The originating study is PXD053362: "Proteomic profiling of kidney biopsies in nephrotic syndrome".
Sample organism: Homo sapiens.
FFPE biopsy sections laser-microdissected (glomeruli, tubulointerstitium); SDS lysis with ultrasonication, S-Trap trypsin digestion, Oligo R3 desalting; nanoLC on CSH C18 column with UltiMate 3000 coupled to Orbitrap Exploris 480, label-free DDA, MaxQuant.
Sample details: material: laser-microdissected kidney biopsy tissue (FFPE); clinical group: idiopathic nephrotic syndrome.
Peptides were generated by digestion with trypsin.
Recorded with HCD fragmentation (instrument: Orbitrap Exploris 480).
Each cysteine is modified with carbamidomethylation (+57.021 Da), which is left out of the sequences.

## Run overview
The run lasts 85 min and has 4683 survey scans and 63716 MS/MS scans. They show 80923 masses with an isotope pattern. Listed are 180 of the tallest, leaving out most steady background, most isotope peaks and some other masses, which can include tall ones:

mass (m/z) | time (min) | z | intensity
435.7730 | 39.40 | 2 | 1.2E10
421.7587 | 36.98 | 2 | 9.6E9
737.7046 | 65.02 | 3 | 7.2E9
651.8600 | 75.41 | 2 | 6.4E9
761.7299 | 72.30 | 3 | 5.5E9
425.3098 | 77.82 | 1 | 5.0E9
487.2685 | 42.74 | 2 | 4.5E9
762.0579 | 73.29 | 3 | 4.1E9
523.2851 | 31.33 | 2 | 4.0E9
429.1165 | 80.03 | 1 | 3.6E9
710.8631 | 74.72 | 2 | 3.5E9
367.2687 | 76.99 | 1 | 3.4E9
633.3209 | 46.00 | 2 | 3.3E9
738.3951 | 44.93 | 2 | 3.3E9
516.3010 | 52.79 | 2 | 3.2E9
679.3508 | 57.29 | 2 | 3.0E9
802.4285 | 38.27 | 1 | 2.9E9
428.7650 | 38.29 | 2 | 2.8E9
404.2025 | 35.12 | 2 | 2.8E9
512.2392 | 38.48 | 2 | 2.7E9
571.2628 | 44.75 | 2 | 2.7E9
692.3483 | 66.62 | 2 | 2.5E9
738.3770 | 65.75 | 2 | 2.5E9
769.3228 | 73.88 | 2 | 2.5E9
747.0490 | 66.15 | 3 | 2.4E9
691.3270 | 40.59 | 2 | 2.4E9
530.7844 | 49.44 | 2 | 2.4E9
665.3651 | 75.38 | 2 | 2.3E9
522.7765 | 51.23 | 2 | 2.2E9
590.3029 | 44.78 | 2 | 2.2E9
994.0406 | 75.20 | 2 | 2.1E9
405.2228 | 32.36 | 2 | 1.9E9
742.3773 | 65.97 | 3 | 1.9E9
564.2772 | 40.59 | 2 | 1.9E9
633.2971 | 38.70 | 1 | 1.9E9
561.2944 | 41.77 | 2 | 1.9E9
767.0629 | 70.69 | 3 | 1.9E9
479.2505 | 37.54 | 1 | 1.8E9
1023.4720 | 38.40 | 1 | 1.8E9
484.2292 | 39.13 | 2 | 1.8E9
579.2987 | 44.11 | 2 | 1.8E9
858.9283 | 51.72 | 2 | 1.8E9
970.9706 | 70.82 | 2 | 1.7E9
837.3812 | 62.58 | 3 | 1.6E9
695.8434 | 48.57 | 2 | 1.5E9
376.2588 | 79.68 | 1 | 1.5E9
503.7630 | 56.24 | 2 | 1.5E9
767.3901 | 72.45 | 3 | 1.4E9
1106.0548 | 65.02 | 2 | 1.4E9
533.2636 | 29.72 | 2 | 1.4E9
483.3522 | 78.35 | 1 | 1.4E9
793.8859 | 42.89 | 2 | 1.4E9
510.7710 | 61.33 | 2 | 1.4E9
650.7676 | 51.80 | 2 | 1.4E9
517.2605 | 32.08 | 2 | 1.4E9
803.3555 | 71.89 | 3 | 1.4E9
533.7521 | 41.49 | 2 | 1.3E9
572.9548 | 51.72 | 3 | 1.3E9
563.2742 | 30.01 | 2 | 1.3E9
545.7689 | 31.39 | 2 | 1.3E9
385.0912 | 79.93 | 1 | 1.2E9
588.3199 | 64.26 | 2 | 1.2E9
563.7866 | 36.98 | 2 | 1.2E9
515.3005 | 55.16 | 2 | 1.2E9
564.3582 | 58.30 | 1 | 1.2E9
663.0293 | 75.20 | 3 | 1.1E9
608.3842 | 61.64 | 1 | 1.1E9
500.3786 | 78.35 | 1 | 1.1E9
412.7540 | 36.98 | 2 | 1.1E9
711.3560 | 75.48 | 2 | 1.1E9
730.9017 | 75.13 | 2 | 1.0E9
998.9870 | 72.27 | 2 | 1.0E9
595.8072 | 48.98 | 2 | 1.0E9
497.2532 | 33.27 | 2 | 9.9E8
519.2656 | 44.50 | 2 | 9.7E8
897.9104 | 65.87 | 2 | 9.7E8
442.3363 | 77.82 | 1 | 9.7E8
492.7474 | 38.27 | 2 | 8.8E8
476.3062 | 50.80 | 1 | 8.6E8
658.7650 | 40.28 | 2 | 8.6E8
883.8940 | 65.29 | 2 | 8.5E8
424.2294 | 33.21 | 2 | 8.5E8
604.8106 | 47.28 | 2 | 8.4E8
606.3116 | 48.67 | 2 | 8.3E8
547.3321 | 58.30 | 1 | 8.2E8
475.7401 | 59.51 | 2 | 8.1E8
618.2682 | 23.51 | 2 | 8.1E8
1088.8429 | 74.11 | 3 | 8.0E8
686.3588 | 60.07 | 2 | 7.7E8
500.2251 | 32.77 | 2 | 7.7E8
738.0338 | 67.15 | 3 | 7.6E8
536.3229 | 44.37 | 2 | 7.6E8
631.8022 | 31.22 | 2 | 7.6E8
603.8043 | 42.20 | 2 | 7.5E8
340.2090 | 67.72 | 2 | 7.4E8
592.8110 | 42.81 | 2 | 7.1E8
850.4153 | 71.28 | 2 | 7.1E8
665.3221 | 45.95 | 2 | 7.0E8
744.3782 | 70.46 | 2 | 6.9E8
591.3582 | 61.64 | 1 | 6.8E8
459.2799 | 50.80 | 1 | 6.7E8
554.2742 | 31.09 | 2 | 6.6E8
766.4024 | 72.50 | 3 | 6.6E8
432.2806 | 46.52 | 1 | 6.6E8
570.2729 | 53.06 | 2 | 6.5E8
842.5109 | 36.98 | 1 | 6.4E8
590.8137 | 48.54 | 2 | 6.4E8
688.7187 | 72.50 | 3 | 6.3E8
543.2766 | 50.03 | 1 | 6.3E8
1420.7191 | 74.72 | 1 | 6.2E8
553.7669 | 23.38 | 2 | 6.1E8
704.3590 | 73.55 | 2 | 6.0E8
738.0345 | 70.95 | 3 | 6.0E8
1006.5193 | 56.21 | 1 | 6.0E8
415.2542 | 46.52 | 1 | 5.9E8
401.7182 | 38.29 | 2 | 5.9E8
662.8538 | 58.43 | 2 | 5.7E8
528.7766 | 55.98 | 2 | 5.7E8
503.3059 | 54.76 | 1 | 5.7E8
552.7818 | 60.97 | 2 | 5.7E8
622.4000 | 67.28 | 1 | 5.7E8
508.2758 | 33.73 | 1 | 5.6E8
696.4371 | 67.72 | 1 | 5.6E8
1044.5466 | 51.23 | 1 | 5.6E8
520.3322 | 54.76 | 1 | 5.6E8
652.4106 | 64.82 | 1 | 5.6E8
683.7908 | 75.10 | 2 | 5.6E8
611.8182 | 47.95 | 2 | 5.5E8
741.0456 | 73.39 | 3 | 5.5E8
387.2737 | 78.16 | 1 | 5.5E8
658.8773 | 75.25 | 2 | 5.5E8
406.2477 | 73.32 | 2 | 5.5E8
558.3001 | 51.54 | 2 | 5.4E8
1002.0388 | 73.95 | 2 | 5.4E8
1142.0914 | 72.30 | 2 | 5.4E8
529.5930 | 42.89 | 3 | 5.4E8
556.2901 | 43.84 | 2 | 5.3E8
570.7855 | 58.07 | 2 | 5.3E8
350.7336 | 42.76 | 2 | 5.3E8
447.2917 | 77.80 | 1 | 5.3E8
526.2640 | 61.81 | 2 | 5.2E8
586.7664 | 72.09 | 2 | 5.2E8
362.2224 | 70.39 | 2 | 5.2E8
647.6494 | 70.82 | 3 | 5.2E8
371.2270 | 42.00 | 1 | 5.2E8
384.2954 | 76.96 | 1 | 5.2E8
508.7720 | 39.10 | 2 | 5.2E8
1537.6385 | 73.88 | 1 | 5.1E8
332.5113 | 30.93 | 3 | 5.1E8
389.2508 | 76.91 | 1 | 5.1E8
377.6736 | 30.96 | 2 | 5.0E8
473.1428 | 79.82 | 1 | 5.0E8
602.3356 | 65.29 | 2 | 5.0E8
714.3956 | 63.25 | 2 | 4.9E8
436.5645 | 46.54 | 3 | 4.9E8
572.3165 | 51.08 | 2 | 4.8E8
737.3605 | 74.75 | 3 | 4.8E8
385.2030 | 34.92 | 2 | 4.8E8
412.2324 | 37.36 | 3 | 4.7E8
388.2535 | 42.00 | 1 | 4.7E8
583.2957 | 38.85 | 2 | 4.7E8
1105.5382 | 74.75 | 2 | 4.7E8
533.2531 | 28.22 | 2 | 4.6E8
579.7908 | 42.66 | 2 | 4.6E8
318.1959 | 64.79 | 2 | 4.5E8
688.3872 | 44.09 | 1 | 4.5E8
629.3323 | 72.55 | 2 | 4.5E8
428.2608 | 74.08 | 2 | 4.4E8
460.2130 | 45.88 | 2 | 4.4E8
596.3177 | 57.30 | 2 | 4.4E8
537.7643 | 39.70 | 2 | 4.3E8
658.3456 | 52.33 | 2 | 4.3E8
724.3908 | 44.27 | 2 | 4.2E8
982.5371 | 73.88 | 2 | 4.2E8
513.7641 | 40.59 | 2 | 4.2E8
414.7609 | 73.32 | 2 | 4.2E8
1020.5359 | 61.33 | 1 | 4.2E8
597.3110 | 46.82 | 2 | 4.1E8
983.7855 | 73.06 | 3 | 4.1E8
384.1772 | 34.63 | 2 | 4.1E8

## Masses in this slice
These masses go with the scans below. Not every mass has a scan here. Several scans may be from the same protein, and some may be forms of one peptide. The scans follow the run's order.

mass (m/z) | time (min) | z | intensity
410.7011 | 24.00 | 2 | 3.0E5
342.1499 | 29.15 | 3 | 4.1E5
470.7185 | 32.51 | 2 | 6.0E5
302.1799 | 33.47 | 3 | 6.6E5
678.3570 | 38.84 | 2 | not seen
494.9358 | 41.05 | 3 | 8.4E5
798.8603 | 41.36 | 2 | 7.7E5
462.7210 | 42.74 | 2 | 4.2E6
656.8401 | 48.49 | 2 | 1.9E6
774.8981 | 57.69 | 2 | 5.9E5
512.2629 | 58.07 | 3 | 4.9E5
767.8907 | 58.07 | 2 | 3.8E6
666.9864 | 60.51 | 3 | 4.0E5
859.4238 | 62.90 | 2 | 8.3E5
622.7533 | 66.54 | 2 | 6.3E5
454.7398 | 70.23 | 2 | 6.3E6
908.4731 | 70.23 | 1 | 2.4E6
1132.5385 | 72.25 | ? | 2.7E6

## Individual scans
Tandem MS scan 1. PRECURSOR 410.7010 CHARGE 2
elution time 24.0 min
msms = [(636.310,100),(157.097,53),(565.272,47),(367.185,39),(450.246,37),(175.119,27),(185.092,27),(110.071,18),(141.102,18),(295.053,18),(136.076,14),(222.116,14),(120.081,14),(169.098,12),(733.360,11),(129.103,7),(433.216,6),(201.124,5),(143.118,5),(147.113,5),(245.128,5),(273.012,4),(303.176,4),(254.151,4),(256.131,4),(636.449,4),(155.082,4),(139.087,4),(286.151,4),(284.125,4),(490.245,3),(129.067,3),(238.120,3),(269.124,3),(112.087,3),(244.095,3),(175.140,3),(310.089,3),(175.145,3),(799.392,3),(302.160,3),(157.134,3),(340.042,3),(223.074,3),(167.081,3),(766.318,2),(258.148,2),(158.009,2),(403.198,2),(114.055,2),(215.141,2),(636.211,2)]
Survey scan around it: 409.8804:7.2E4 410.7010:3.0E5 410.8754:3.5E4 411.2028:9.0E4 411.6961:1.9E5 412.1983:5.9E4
Marked peaks: 175.119 (y1), 303.176 (y2), 450.246 (y3), 565.272 (y4), 636.310 (y5), 733.360 (y6), 367.185 (y6++), 185.092 (b2), 256.131 (b3), 286.151 (y2-NH3), 433.216 (y3-NH3), 167.081 (b2-H2O), 238.120 (b3-H2O), 157.097 (a2), 141.102 (PA-CO internal), 169.098 (PA internal), 284.125 (PAD internal), 112.087 (imm. R-NH3), 120.081 (imm. F)
Sequence: SPADFQR
P(correct): 99%
Not ruled out: nothing close
Protein: Phosphoenolpyruvate carboxykinase [GTP], mitochondrial (PCK2, Q16822)

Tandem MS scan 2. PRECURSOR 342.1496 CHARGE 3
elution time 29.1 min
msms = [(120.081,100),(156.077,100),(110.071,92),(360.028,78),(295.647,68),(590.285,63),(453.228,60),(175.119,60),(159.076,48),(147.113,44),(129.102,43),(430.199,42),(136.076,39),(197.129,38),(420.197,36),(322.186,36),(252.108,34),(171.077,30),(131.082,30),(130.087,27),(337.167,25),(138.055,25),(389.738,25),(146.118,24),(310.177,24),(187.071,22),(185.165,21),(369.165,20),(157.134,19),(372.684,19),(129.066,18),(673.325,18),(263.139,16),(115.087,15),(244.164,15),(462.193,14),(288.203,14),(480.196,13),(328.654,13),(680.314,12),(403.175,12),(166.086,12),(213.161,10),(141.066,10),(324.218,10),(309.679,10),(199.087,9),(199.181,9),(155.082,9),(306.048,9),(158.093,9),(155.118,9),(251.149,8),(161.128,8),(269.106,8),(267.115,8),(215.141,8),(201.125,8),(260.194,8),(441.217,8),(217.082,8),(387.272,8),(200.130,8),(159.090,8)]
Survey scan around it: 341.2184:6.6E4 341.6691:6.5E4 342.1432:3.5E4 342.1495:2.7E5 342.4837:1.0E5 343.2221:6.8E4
Marked peaks: 175.119 (y1), 322.186 (y2), 453.228 (y3), 590.285 (y4), 295.647 (y4++), 369.165 (y5++), 462.193 (y7++), 217.082 (b2), 158.093 (y1-NH3), 673.325 (y5-CH4SO), 337.167 (y5-CH4SO++), 430.199 (y7-CH4SO++), 110.071 (imm. H), 120.081 (imm. F)
Sequence: TDAM[Oxidation]HMFR
P(correct): 99%
Not ruled out: nothing close
Protein: Sodium/mannose cotransporter SLC5A10 (SLC5A10, A0PJK1)

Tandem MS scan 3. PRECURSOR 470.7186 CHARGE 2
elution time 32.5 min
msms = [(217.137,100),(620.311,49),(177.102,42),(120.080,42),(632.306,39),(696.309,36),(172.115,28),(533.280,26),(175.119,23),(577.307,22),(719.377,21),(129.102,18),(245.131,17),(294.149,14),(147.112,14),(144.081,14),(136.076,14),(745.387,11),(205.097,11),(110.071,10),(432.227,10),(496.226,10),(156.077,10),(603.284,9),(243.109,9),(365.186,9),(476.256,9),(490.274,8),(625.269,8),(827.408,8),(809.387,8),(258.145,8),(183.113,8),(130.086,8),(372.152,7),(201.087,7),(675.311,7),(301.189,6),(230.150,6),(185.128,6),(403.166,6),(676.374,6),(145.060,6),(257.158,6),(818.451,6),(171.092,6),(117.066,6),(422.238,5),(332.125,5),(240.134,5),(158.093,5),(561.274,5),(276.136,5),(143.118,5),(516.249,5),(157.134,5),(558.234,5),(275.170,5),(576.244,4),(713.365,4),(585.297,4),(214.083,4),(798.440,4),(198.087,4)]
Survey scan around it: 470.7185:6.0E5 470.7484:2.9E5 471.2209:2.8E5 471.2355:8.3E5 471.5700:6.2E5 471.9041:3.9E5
Marked peaks: 147.112 (y1), 294.149 (y2), 365.186 (y3), 496.226 (y4), 625.269 (y5), 696.309 (y6), 809.387 (y7), 245.131 (b2), 576.244 (b5), 129.102 (y1-H2O), 130.086 (y1-NH3), 230.150 (y2-CH4SO), 276.136 (y2-H2O), 301.189 (y3-CH4SO), 432.227 (y4-CH4SO), 632.306 (y6-CH4SO), 745.387 (y7-CH4SO), 558.234 (b5-H2O), 217.137 (a2), 332.125 (AEM internal), 403.166 (AEMA internal)
Sequence: MLAEMAM[Oxidation]K
P(correct): 99%
Not ruled out: nothing close
Protein: Medium-chain specific acyl-CoA dehydrogenase, mitochondrial (ACADM, P11310)

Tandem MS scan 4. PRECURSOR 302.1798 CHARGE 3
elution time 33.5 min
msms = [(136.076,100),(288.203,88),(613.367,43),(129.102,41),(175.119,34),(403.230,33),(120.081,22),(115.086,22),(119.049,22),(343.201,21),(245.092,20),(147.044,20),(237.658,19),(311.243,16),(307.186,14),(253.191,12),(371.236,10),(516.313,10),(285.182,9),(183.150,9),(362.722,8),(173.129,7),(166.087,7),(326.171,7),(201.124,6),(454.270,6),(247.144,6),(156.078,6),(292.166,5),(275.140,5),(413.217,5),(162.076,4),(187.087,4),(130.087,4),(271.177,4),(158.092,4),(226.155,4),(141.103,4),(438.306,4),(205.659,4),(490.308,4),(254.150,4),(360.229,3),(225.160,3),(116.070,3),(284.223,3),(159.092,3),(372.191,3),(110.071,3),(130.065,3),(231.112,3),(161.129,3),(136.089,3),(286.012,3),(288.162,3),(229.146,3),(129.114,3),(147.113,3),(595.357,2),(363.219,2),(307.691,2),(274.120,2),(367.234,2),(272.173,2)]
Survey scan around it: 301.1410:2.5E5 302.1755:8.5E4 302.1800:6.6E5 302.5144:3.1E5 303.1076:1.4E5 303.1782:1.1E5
Marked peaks: 175.119 (y1), 288.203 (y2), 403.230 (y3), 516.313 (y4), 613.367 (y5), 307.186 (y5++), 371.236 (y6++), 292.166 (b2), 158.092 (y1-NH3), 271.177 (y2-NH3), 136.089 (y2-NH3++), 595.357 (y5-H2O), 362.722 (y6-NH3++), 275.140 (b2-NH3), 372.191 (b3-NH3), 226.155 (KP internal), 326.171 (PLD internal), 129.114 (imm. R), 136.076 (imm. Y)
Sequence: YKPLDLR
P(correct): 99%
Not ruled out: nothing close
Protein: Large ribosomal subunit protein uL29 (RPL35, P42766)

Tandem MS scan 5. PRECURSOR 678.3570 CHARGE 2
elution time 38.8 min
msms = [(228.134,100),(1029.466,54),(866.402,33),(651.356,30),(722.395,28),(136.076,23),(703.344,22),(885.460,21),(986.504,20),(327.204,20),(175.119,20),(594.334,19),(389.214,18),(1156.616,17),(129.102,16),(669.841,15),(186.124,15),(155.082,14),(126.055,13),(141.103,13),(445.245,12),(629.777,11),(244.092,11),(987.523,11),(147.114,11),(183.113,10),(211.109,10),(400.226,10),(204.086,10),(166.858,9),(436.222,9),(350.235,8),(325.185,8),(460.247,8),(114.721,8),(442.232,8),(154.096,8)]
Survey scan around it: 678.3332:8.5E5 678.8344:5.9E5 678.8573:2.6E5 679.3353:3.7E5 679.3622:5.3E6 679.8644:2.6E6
Marked peaks: 175.119 (y1), 400.226 (y4), 594.334 (y6), 651.356 (y7), 722.395 (y8), 885.460 (y9), 986.504 (y10), 1156.616 (y12), 669.841 (parent-NH3++), 136.076 (imm. Y)
Sequence: QAGLTYAGPPPAGR
P(correct): 99%
Not ruled out: nothing close
Protein: Cysteine-rich tail protein 1 (CYSRT1, A8MQ03)

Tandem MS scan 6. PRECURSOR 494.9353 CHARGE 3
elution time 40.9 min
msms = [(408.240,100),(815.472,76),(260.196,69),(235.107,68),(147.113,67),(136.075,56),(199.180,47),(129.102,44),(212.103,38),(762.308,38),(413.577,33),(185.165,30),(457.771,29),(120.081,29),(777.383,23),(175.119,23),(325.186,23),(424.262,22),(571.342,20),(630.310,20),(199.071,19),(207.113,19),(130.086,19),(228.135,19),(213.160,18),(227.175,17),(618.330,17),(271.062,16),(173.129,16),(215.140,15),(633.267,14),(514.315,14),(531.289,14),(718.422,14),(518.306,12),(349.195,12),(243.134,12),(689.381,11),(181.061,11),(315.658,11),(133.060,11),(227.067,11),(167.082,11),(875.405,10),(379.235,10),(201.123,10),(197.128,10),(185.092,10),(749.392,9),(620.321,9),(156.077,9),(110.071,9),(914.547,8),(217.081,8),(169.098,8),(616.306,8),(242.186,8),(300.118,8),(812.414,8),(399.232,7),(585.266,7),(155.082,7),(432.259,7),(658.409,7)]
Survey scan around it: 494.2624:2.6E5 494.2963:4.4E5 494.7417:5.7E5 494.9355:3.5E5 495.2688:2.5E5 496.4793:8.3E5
Marked peaks: 175.119 (y1), 518.306 (y4), 718.422 (y6), 815.472 (y7), 408.240 (y7++), 914.547 (y8), 457.771 (y8++), 514.315 (y9++), 571.342 (y10++), 413.577 (y11+++), 399.232 (y7-H2O++), 227.067 (b2-H2O), 217.081 (a2), 325.186 (PNL internal)
Sequence: EDPNLVPSISNK[Methyl]R
P(correct): 85%
Not ruled out: something else (prob. 15%)
Protein: Cytochrome c oxidase subunit 5B, mitochondrial (COX5B, P10606)

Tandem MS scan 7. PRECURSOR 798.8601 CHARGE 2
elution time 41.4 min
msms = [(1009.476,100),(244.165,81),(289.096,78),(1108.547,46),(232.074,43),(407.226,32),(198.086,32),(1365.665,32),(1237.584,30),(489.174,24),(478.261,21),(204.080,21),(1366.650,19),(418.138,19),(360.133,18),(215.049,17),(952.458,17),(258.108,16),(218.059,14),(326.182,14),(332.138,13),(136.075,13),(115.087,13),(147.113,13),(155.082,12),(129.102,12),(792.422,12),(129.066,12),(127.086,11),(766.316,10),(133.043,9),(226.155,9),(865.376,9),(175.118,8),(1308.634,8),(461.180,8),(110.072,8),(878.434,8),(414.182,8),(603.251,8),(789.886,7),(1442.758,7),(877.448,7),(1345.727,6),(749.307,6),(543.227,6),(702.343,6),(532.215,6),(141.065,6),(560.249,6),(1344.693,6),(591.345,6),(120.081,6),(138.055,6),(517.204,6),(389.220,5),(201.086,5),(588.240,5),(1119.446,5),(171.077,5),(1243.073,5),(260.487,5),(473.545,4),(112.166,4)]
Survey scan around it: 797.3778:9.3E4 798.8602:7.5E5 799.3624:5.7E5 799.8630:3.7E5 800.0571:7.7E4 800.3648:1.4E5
Marked peaks: 147.113 (y1), 244.165 (y2), 407.226 (y3), 478.261 (y4), 591.345 (y5), 792.422 (y7), 952.458 (y8), 1009.476 (y9), 1108.547 (y10), 1237.584 (y11), 1308.634 (y12), 1365.665 (y13), 232.074 (b2), 289.096 (b3), 360.133 (b4), 489.174 (b5), 588.240 (b6), 1119.446 (b11), 129.102 (y1-H2O), 226.155 (y2-H2O), 389.220 (y3-H2O), 204.080 (a2), 332.138 (a4), 461.180 (a5), 560.249 (a6), 129.066 (GA internal), 201.086 (AE internal), 218.059 (CG internal), 258.108 (GAE internal), 418.138 (CGAE internal), 133.043 (imm. C(cam)), 136.075 (imm. Y)
Sequence: ACGAEVGCSNIAYPK
P(correct): 99%
Not ruled out: nothing close
Protein: Sodium/mannose cotransporter SLC5A10 (SLC5A10, A0PJK1)

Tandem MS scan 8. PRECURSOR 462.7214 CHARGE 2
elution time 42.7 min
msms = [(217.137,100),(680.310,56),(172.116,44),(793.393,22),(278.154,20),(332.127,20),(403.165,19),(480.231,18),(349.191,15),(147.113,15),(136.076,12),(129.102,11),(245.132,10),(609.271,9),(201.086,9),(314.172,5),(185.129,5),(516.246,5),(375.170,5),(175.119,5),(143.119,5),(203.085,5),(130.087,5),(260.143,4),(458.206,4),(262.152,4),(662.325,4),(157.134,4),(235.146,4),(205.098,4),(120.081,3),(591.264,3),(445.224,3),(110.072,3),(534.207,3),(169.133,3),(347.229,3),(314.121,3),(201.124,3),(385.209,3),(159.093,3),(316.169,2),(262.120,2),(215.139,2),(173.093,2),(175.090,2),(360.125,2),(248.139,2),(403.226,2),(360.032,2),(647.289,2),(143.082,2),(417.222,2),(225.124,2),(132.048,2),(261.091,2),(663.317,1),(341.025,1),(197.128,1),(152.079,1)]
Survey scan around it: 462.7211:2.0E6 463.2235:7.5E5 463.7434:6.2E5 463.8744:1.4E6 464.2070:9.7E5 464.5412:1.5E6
Compared with scan 3, the neutral mass is about 15.99 Da lighter. Recurring here: that scan's b2 and y1. Shifted by that mass: that scan's y2 to 278.154, y3 to 349.191, y4 to 480.231, y5 to 609.271, y6 to 680.310.
Marked peaks: 147.113 (y1), 278.154 (y2), 349.191 (y3), 480.231 (y4), 609.271 (y5), 680.310 (y6), 793.393 (y7), 245.132 (b2), 316.169 (b3), 647.289 (b6), 129.102 (y1-H2O), 130.087 (y1-NH3), 260.143 (y2-H2O), 591.264 (y5-H2O), 217.137 (a2), 157.134 (LA-CO internal), 173.093 (AE-CO internal), 175.090 (MA-CO internal), 185.129 (LA internal), 201.086 (AE internal), 203.085 (MA internal), 261.091 (EM internal), 314.172 (LAE internal), 332.127 (AEM internal), 403.165 (AEMA internal)
Sequence: MLAEMAMK
P(correct): 99%
Not ruled out: nothing close
Protein: Medium-chain specific acyl-CoA dehydrogenase, mitochondrial (ACADM, P11310)

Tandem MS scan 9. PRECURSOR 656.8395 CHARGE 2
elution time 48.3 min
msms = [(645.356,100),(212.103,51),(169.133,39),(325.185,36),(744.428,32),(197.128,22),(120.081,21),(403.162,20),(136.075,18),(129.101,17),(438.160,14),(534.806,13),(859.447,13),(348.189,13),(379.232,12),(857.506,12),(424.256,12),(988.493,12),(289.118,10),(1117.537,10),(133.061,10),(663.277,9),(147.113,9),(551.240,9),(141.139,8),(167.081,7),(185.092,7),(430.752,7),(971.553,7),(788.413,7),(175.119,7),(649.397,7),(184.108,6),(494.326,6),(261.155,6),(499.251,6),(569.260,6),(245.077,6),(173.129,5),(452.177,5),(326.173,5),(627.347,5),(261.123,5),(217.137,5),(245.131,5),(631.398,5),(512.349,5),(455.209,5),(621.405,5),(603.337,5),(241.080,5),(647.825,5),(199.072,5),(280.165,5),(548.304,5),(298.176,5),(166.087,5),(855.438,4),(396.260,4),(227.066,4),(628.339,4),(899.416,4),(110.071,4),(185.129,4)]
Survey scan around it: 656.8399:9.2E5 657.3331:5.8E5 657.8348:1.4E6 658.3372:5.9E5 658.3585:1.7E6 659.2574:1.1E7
Compared with scan 6, the neutral mass is about 170.12 Da lighter. Shifted by that mass: scan 6's y4 to 348.189 (y3 here), y6 to 548.304 (y5 here), y7 to 645.356 (y6 here), y8 to 744.428 (y7 here).
Marked peaks: 147.113 (y1), 261.155 (y2), 348.189 (y3), 548.304 (y5), 645.356 (y6), 744.428 (y7), 857.506 (y8), 971.553 (y9), 534.806 (y10++), 245.077 (b2), 569.260 (b5), 129.101 (y1-H2O), 627.347 (y6-H2O), 227.066 (b2-H2O), 438.160 (b4-H2O), 551.240 (b5-H2O), 280.165 (PSI-H2O internal), 298.176 (PSI internal), 325.185 (PNL internal), 424.256 (PNLV internal), 499.251 (PSISN internal)
Sequence: EDPNLVPSISNK
P(correct): 99%
Not ruled out: nothing close
Protein: Cytochrome c oxidase subunit 5B, mitochondrial (COX5B, P10606)

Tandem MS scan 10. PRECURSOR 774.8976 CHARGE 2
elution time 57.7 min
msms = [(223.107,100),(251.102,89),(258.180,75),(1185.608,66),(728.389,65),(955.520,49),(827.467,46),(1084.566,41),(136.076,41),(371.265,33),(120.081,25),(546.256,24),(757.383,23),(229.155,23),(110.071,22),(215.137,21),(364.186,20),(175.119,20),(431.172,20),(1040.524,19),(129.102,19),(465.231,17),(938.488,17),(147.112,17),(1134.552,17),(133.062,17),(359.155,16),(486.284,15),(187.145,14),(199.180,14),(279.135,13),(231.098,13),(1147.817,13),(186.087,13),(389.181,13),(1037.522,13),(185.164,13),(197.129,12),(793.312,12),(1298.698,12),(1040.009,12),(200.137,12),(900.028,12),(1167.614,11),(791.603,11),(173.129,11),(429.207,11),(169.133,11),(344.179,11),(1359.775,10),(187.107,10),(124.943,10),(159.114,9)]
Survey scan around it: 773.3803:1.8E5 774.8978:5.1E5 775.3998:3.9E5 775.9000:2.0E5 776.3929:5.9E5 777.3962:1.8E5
Marked peaks: none made
Sequence: unknown

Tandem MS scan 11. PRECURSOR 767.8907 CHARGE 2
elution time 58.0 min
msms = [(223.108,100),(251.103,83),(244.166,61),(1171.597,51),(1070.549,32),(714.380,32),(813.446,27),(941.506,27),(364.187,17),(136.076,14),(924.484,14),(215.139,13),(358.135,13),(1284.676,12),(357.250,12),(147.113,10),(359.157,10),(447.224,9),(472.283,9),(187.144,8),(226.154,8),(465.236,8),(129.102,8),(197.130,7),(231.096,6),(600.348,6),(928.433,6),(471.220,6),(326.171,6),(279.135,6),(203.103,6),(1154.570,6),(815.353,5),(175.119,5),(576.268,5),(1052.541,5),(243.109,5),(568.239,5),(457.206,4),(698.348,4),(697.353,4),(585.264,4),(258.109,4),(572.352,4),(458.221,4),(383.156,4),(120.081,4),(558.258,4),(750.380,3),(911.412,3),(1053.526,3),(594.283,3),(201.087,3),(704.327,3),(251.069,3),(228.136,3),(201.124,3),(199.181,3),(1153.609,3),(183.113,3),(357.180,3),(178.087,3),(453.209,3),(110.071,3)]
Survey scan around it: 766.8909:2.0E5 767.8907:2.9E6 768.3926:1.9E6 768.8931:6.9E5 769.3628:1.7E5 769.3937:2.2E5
Marked peaks: 147.113 (y1), 244.166 (y2), 357.250 (y3), 714.380 (y6), 813.446 (y7), 941.506 (y8), 1070.549 (y9), 1171.597 (y10), 1284.676 (y11), 251.103 (b2), 364.187 (b3), 465.236 (b4), 594.283 (b5), 129.102 (y1-H2O), 226.154 (y2-H2O), 697.353 (y6-NH3), 924.484 (y8-NH3), 1052.541 (y9-H2O), 1053.526 (y9-NH3), 1154.570 (y10-NH3), 447.224 (b4-H2O), 576.268 (b5-H2O), 704.327 (b6-H2O), 223.108 (a2), 187.144 (LT-CO internal), 197.130 (LT-H2O internal), 203.103 (TE-CO internal), 215.139 (LT internal), 228.136 (QV internal), 231.096 (TE internal), 243.109 (NQ internal), 258.109 (EQ internal), 326.171 (DLP internal), 357.180 (EQV internal), 358.135 (NQD internal), 359.157 (TEQ internal), 457.206 (VNQD internal), 471.220 (EQVN internal), 136.076 (imm. Y)
Sequence: SYLTEQVNQDLPK
P(correct): 99%
Not ruled out: nothing close
Protein: Phosphoenolpyruvate carboxykinase [GTP], mitochondrial (PCK2, Q16822)

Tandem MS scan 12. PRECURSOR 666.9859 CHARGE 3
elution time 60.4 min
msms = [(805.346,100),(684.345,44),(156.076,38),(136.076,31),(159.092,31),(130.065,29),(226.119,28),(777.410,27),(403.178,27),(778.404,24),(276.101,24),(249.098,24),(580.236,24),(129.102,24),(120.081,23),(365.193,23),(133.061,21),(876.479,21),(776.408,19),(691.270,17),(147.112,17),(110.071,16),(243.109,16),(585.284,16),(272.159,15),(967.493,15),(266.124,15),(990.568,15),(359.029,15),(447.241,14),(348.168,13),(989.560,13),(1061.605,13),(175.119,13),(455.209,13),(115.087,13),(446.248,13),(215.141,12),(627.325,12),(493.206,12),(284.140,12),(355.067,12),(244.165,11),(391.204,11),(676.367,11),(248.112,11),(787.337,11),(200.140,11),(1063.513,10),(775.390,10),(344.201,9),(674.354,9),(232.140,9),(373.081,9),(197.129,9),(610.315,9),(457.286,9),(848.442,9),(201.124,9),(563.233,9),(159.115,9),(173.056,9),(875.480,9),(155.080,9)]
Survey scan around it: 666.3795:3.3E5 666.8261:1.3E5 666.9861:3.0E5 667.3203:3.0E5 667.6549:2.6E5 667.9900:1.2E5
Marked peaks: 156.076 (y1), 243.109 (y2), 493.206 (y4), 580.236 (y5), 805.346 (y7), 403.178 (y7++), 266.124 (b2), 365.193 (b3), 627.325 (b5), 684.345 (b6), 391.204 (b7++), 691.270 (y6-NH3), 787.337 (y7-H2O), 248.112 (b2-H2O), 249.098 (b2-NH3), 348.168 (b3-NH3), 446.248 (b4-H2O), 1063.513 (b9-H2O), 155.080 (GP internal), 226.119 (PQ internal), 284.140 (PW internal), 110.071 (imm. H), 136.076 (imm. Y), 159.092 (imm. W)
Sequence: QHVVYGPWNLPQSSYSH
P(correct): 99%
Not ruled out: nothing close
Protein: Extracellular matrix protein 1 (ECM1, Q16610)

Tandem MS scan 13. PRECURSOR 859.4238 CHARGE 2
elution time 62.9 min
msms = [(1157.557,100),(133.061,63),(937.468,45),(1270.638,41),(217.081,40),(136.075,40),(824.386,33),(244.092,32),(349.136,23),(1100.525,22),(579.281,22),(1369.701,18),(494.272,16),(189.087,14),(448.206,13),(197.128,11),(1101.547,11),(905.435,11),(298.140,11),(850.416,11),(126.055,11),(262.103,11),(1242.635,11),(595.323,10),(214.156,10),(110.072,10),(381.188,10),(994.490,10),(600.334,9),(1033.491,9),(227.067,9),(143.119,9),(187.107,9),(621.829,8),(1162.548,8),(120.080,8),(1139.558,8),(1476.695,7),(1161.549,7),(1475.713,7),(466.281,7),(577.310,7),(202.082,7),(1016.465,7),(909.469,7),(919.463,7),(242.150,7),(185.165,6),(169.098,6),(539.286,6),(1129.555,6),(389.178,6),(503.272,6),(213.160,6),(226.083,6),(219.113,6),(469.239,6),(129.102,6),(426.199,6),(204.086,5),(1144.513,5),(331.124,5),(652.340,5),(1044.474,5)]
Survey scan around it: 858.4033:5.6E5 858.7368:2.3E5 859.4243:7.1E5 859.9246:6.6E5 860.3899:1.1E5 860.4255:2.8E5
Marked peaks: 133.061 (y1), 262.103 (y2), 349.136 (y3), 448.206 (y4), 381.188 (b4), 494.272 (b5), 595.323 (b6), 652.340 (b7), 824.386 (b9), 937.468 (b10), 469.239 (b10++), 1100.525 (b11), 1157.557 (b12), 579.281 (b12++), 1270.638 (b13), 1369.701 (b14), 244.092 (y2-H2O), 331.124 (y3-H2O), 577.310 (b6-H2O), 919.463 (b10-H2O), 1139.558 (b12-H2O), 129.102 (a2), 1129.555 (a12), 850.416 (parent-H2O++), 169.098 (VS-H2O internal), 185.165 (IV-CO internal), 187.107 (VS internal), 189.087 (SE-CO internal), 213.160 (IV internal), 217.081 (SE internal), 110.072 (imm. H), 136.075 (imm. Y)
Sequence: VGSHITGGDIYGIVSEN
P(correct): 99%
Not ruled out: nothing close
Protein: V-type proton ATPase catalytic subunit A (ATP6V1A, P38606)

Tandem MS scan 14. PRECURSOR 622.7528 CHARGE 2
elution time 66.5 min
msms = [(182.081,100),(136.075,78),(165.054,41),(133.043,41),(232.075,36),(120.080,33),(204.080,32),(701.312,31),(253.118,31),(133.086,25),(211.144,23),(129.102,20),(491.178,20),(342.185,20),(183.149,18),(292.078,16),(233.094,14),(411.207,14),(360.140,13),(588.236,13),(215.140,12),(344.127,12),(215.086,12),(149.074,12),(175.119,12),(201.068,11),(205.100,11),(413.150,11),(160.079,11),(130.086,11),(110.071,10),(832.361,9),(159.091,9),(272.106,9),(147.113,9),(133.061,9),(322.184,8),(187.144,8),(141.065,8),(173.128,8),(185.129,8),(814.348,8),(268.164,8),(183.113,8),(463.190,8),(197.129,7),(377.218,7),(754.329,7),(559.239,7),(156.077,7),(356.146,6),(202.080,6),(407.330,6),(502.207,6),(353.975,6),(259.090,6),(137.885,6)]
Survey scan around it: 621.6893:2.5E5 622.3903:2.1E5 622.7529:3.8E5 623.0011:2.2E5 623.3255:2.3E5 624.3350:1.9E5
Marked peaks: 182.081 (y1), 253.118 (y2), 413.150 (y3), 754.329 (y6), 233.094 (b2), 491.178 (b4), 588.236 (b5), 701.312 (b6), 832.361 (b7), 215.086 (b2-H2O), 344.127 (b3-H2O), 814.348 (b7-H2O), 205.100 (a2), 342.185 (PLM internal), 356.146 (EEP internal), 360.140 (TEE internal), 133.043 (imm. C(cam)), 136.075 (imm. Y)
Sequence: MTEEPLMCAY
P(correct): 99%
Not ruled out: nothing close
Protein: Medium-chain specific acyl-CoA dehydrogenase, mitochondrial (ACADM, P11310)

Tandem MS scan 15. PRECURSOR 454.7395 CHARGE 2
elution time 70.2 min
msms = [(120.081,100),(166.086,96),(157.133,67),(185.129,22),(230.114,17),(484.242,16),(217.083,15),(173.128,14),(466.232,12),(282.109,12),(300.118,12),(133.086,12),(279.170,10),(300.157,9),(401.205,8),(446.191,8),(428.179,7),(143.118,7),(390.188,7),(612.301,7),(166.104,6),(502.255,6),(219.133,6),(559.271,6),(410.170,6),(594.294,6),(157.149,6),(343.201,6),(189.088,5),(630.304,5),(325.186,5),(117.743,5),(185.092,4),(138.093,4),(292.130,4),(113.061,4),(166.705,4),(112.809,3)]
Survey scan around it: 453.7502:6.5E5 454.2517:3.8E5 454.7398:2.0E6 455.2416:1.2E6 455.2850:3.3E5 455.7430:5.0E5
Marked peaks: 166.086 (y1), 279.170 (y2), 185.129 (b2), 300.157 (b3), 401.205 (b4), 502.255 (b5), 630.304 (b6), 484.242 (b5-H2O), 612.301 (b6-H2O), 157.133 (a2), 189.088 (DT-CO internal), 217.083 (DT internal), 230.114 (TQ internal), 325.186 (TQL-H2O internal), 343.201 (TQL internal), 446.191 (DTTQ internal), 120.081 (imm. F)
Sequence: AIDTTQLF
P(correct): 99%
Not ruled out: nothing close
Protein: Phosphoenolpyruvate carboxykinase [GTP], mitochondrial (PCK2, Q16822)

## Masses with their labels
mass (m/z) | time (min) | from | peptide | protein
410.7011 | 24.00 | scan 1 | SPADFQR | PCK2
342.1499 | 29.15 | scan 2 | TDAM[Oxidation]HMFR | SLC5A10
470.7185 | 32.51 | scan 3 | MLAEMAM[Oxidation]K | ACADM
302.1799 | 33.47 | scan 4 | YKPLDLR | RPL35
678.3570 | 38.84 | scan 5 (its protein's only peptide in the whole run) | QAGLTYAGPPPAGR | CYSRT1 (rests on one peptide)
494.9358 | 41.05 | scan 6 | EDPNLVPSISNK[Methyl]R | COX5B
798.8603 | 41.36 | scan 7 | ACGAEVGCSNIAYPK | SLC5A10
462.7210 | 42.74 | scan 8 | MLAEMAMK | ACADM
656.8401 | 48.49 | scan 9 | EDPNLVPSISNK | COX5B
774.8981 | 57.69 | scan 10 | unassigned | -
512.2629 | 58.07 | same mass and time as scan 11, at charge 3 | SYLTEQVNQDLPK | PCK2
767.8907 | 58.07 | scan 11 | SYLTEQVNQDLPK | PCK2
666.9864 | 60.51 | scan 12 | QHVVYGPWNLPQSSYSH | ECM1
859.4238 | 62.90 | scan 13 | VGSHITGGDIYGIVSEN | ATP6V1A
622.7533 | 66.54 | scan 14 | MTEEPLMCAY | ACADM
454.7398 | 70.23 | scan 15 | AIDTTQLF | PCK2
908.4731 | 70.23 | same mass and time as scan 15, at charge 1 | AIDTTQLF | PCK2
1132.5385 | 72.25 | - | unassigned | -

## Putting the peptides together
- Scans 1, 11 and 15: 3 peptides of Phosphoenolpyruvate carboxykinase [GTP], mitochondrial (PCK2, Q16822). These scans cover residues 136-142, 589-596 and 612-624 of its 640 residues.
- Scans 2 and 7: 2 peptides of Sodium/mannose cotransporter SLC5A10 (SLC5A10, A0PJK1). These scans cover residues 247-254 and 341-355 of its 596 residues.
- Scans 3, 8 and 14: 2 peptides of Medium-chain specific acyl-CoA dehydrogenase, mitochondrial (ACADM, P11310). These scans cover residues 149-158 and 322-329 of its 421 residues.
- Scans 6 and 9: 2 peptides of Cytochrome c oxidase subunit 5B, mitochondrial (COX5B, P10606). These scans cover residues 75-87 of its 129 residues.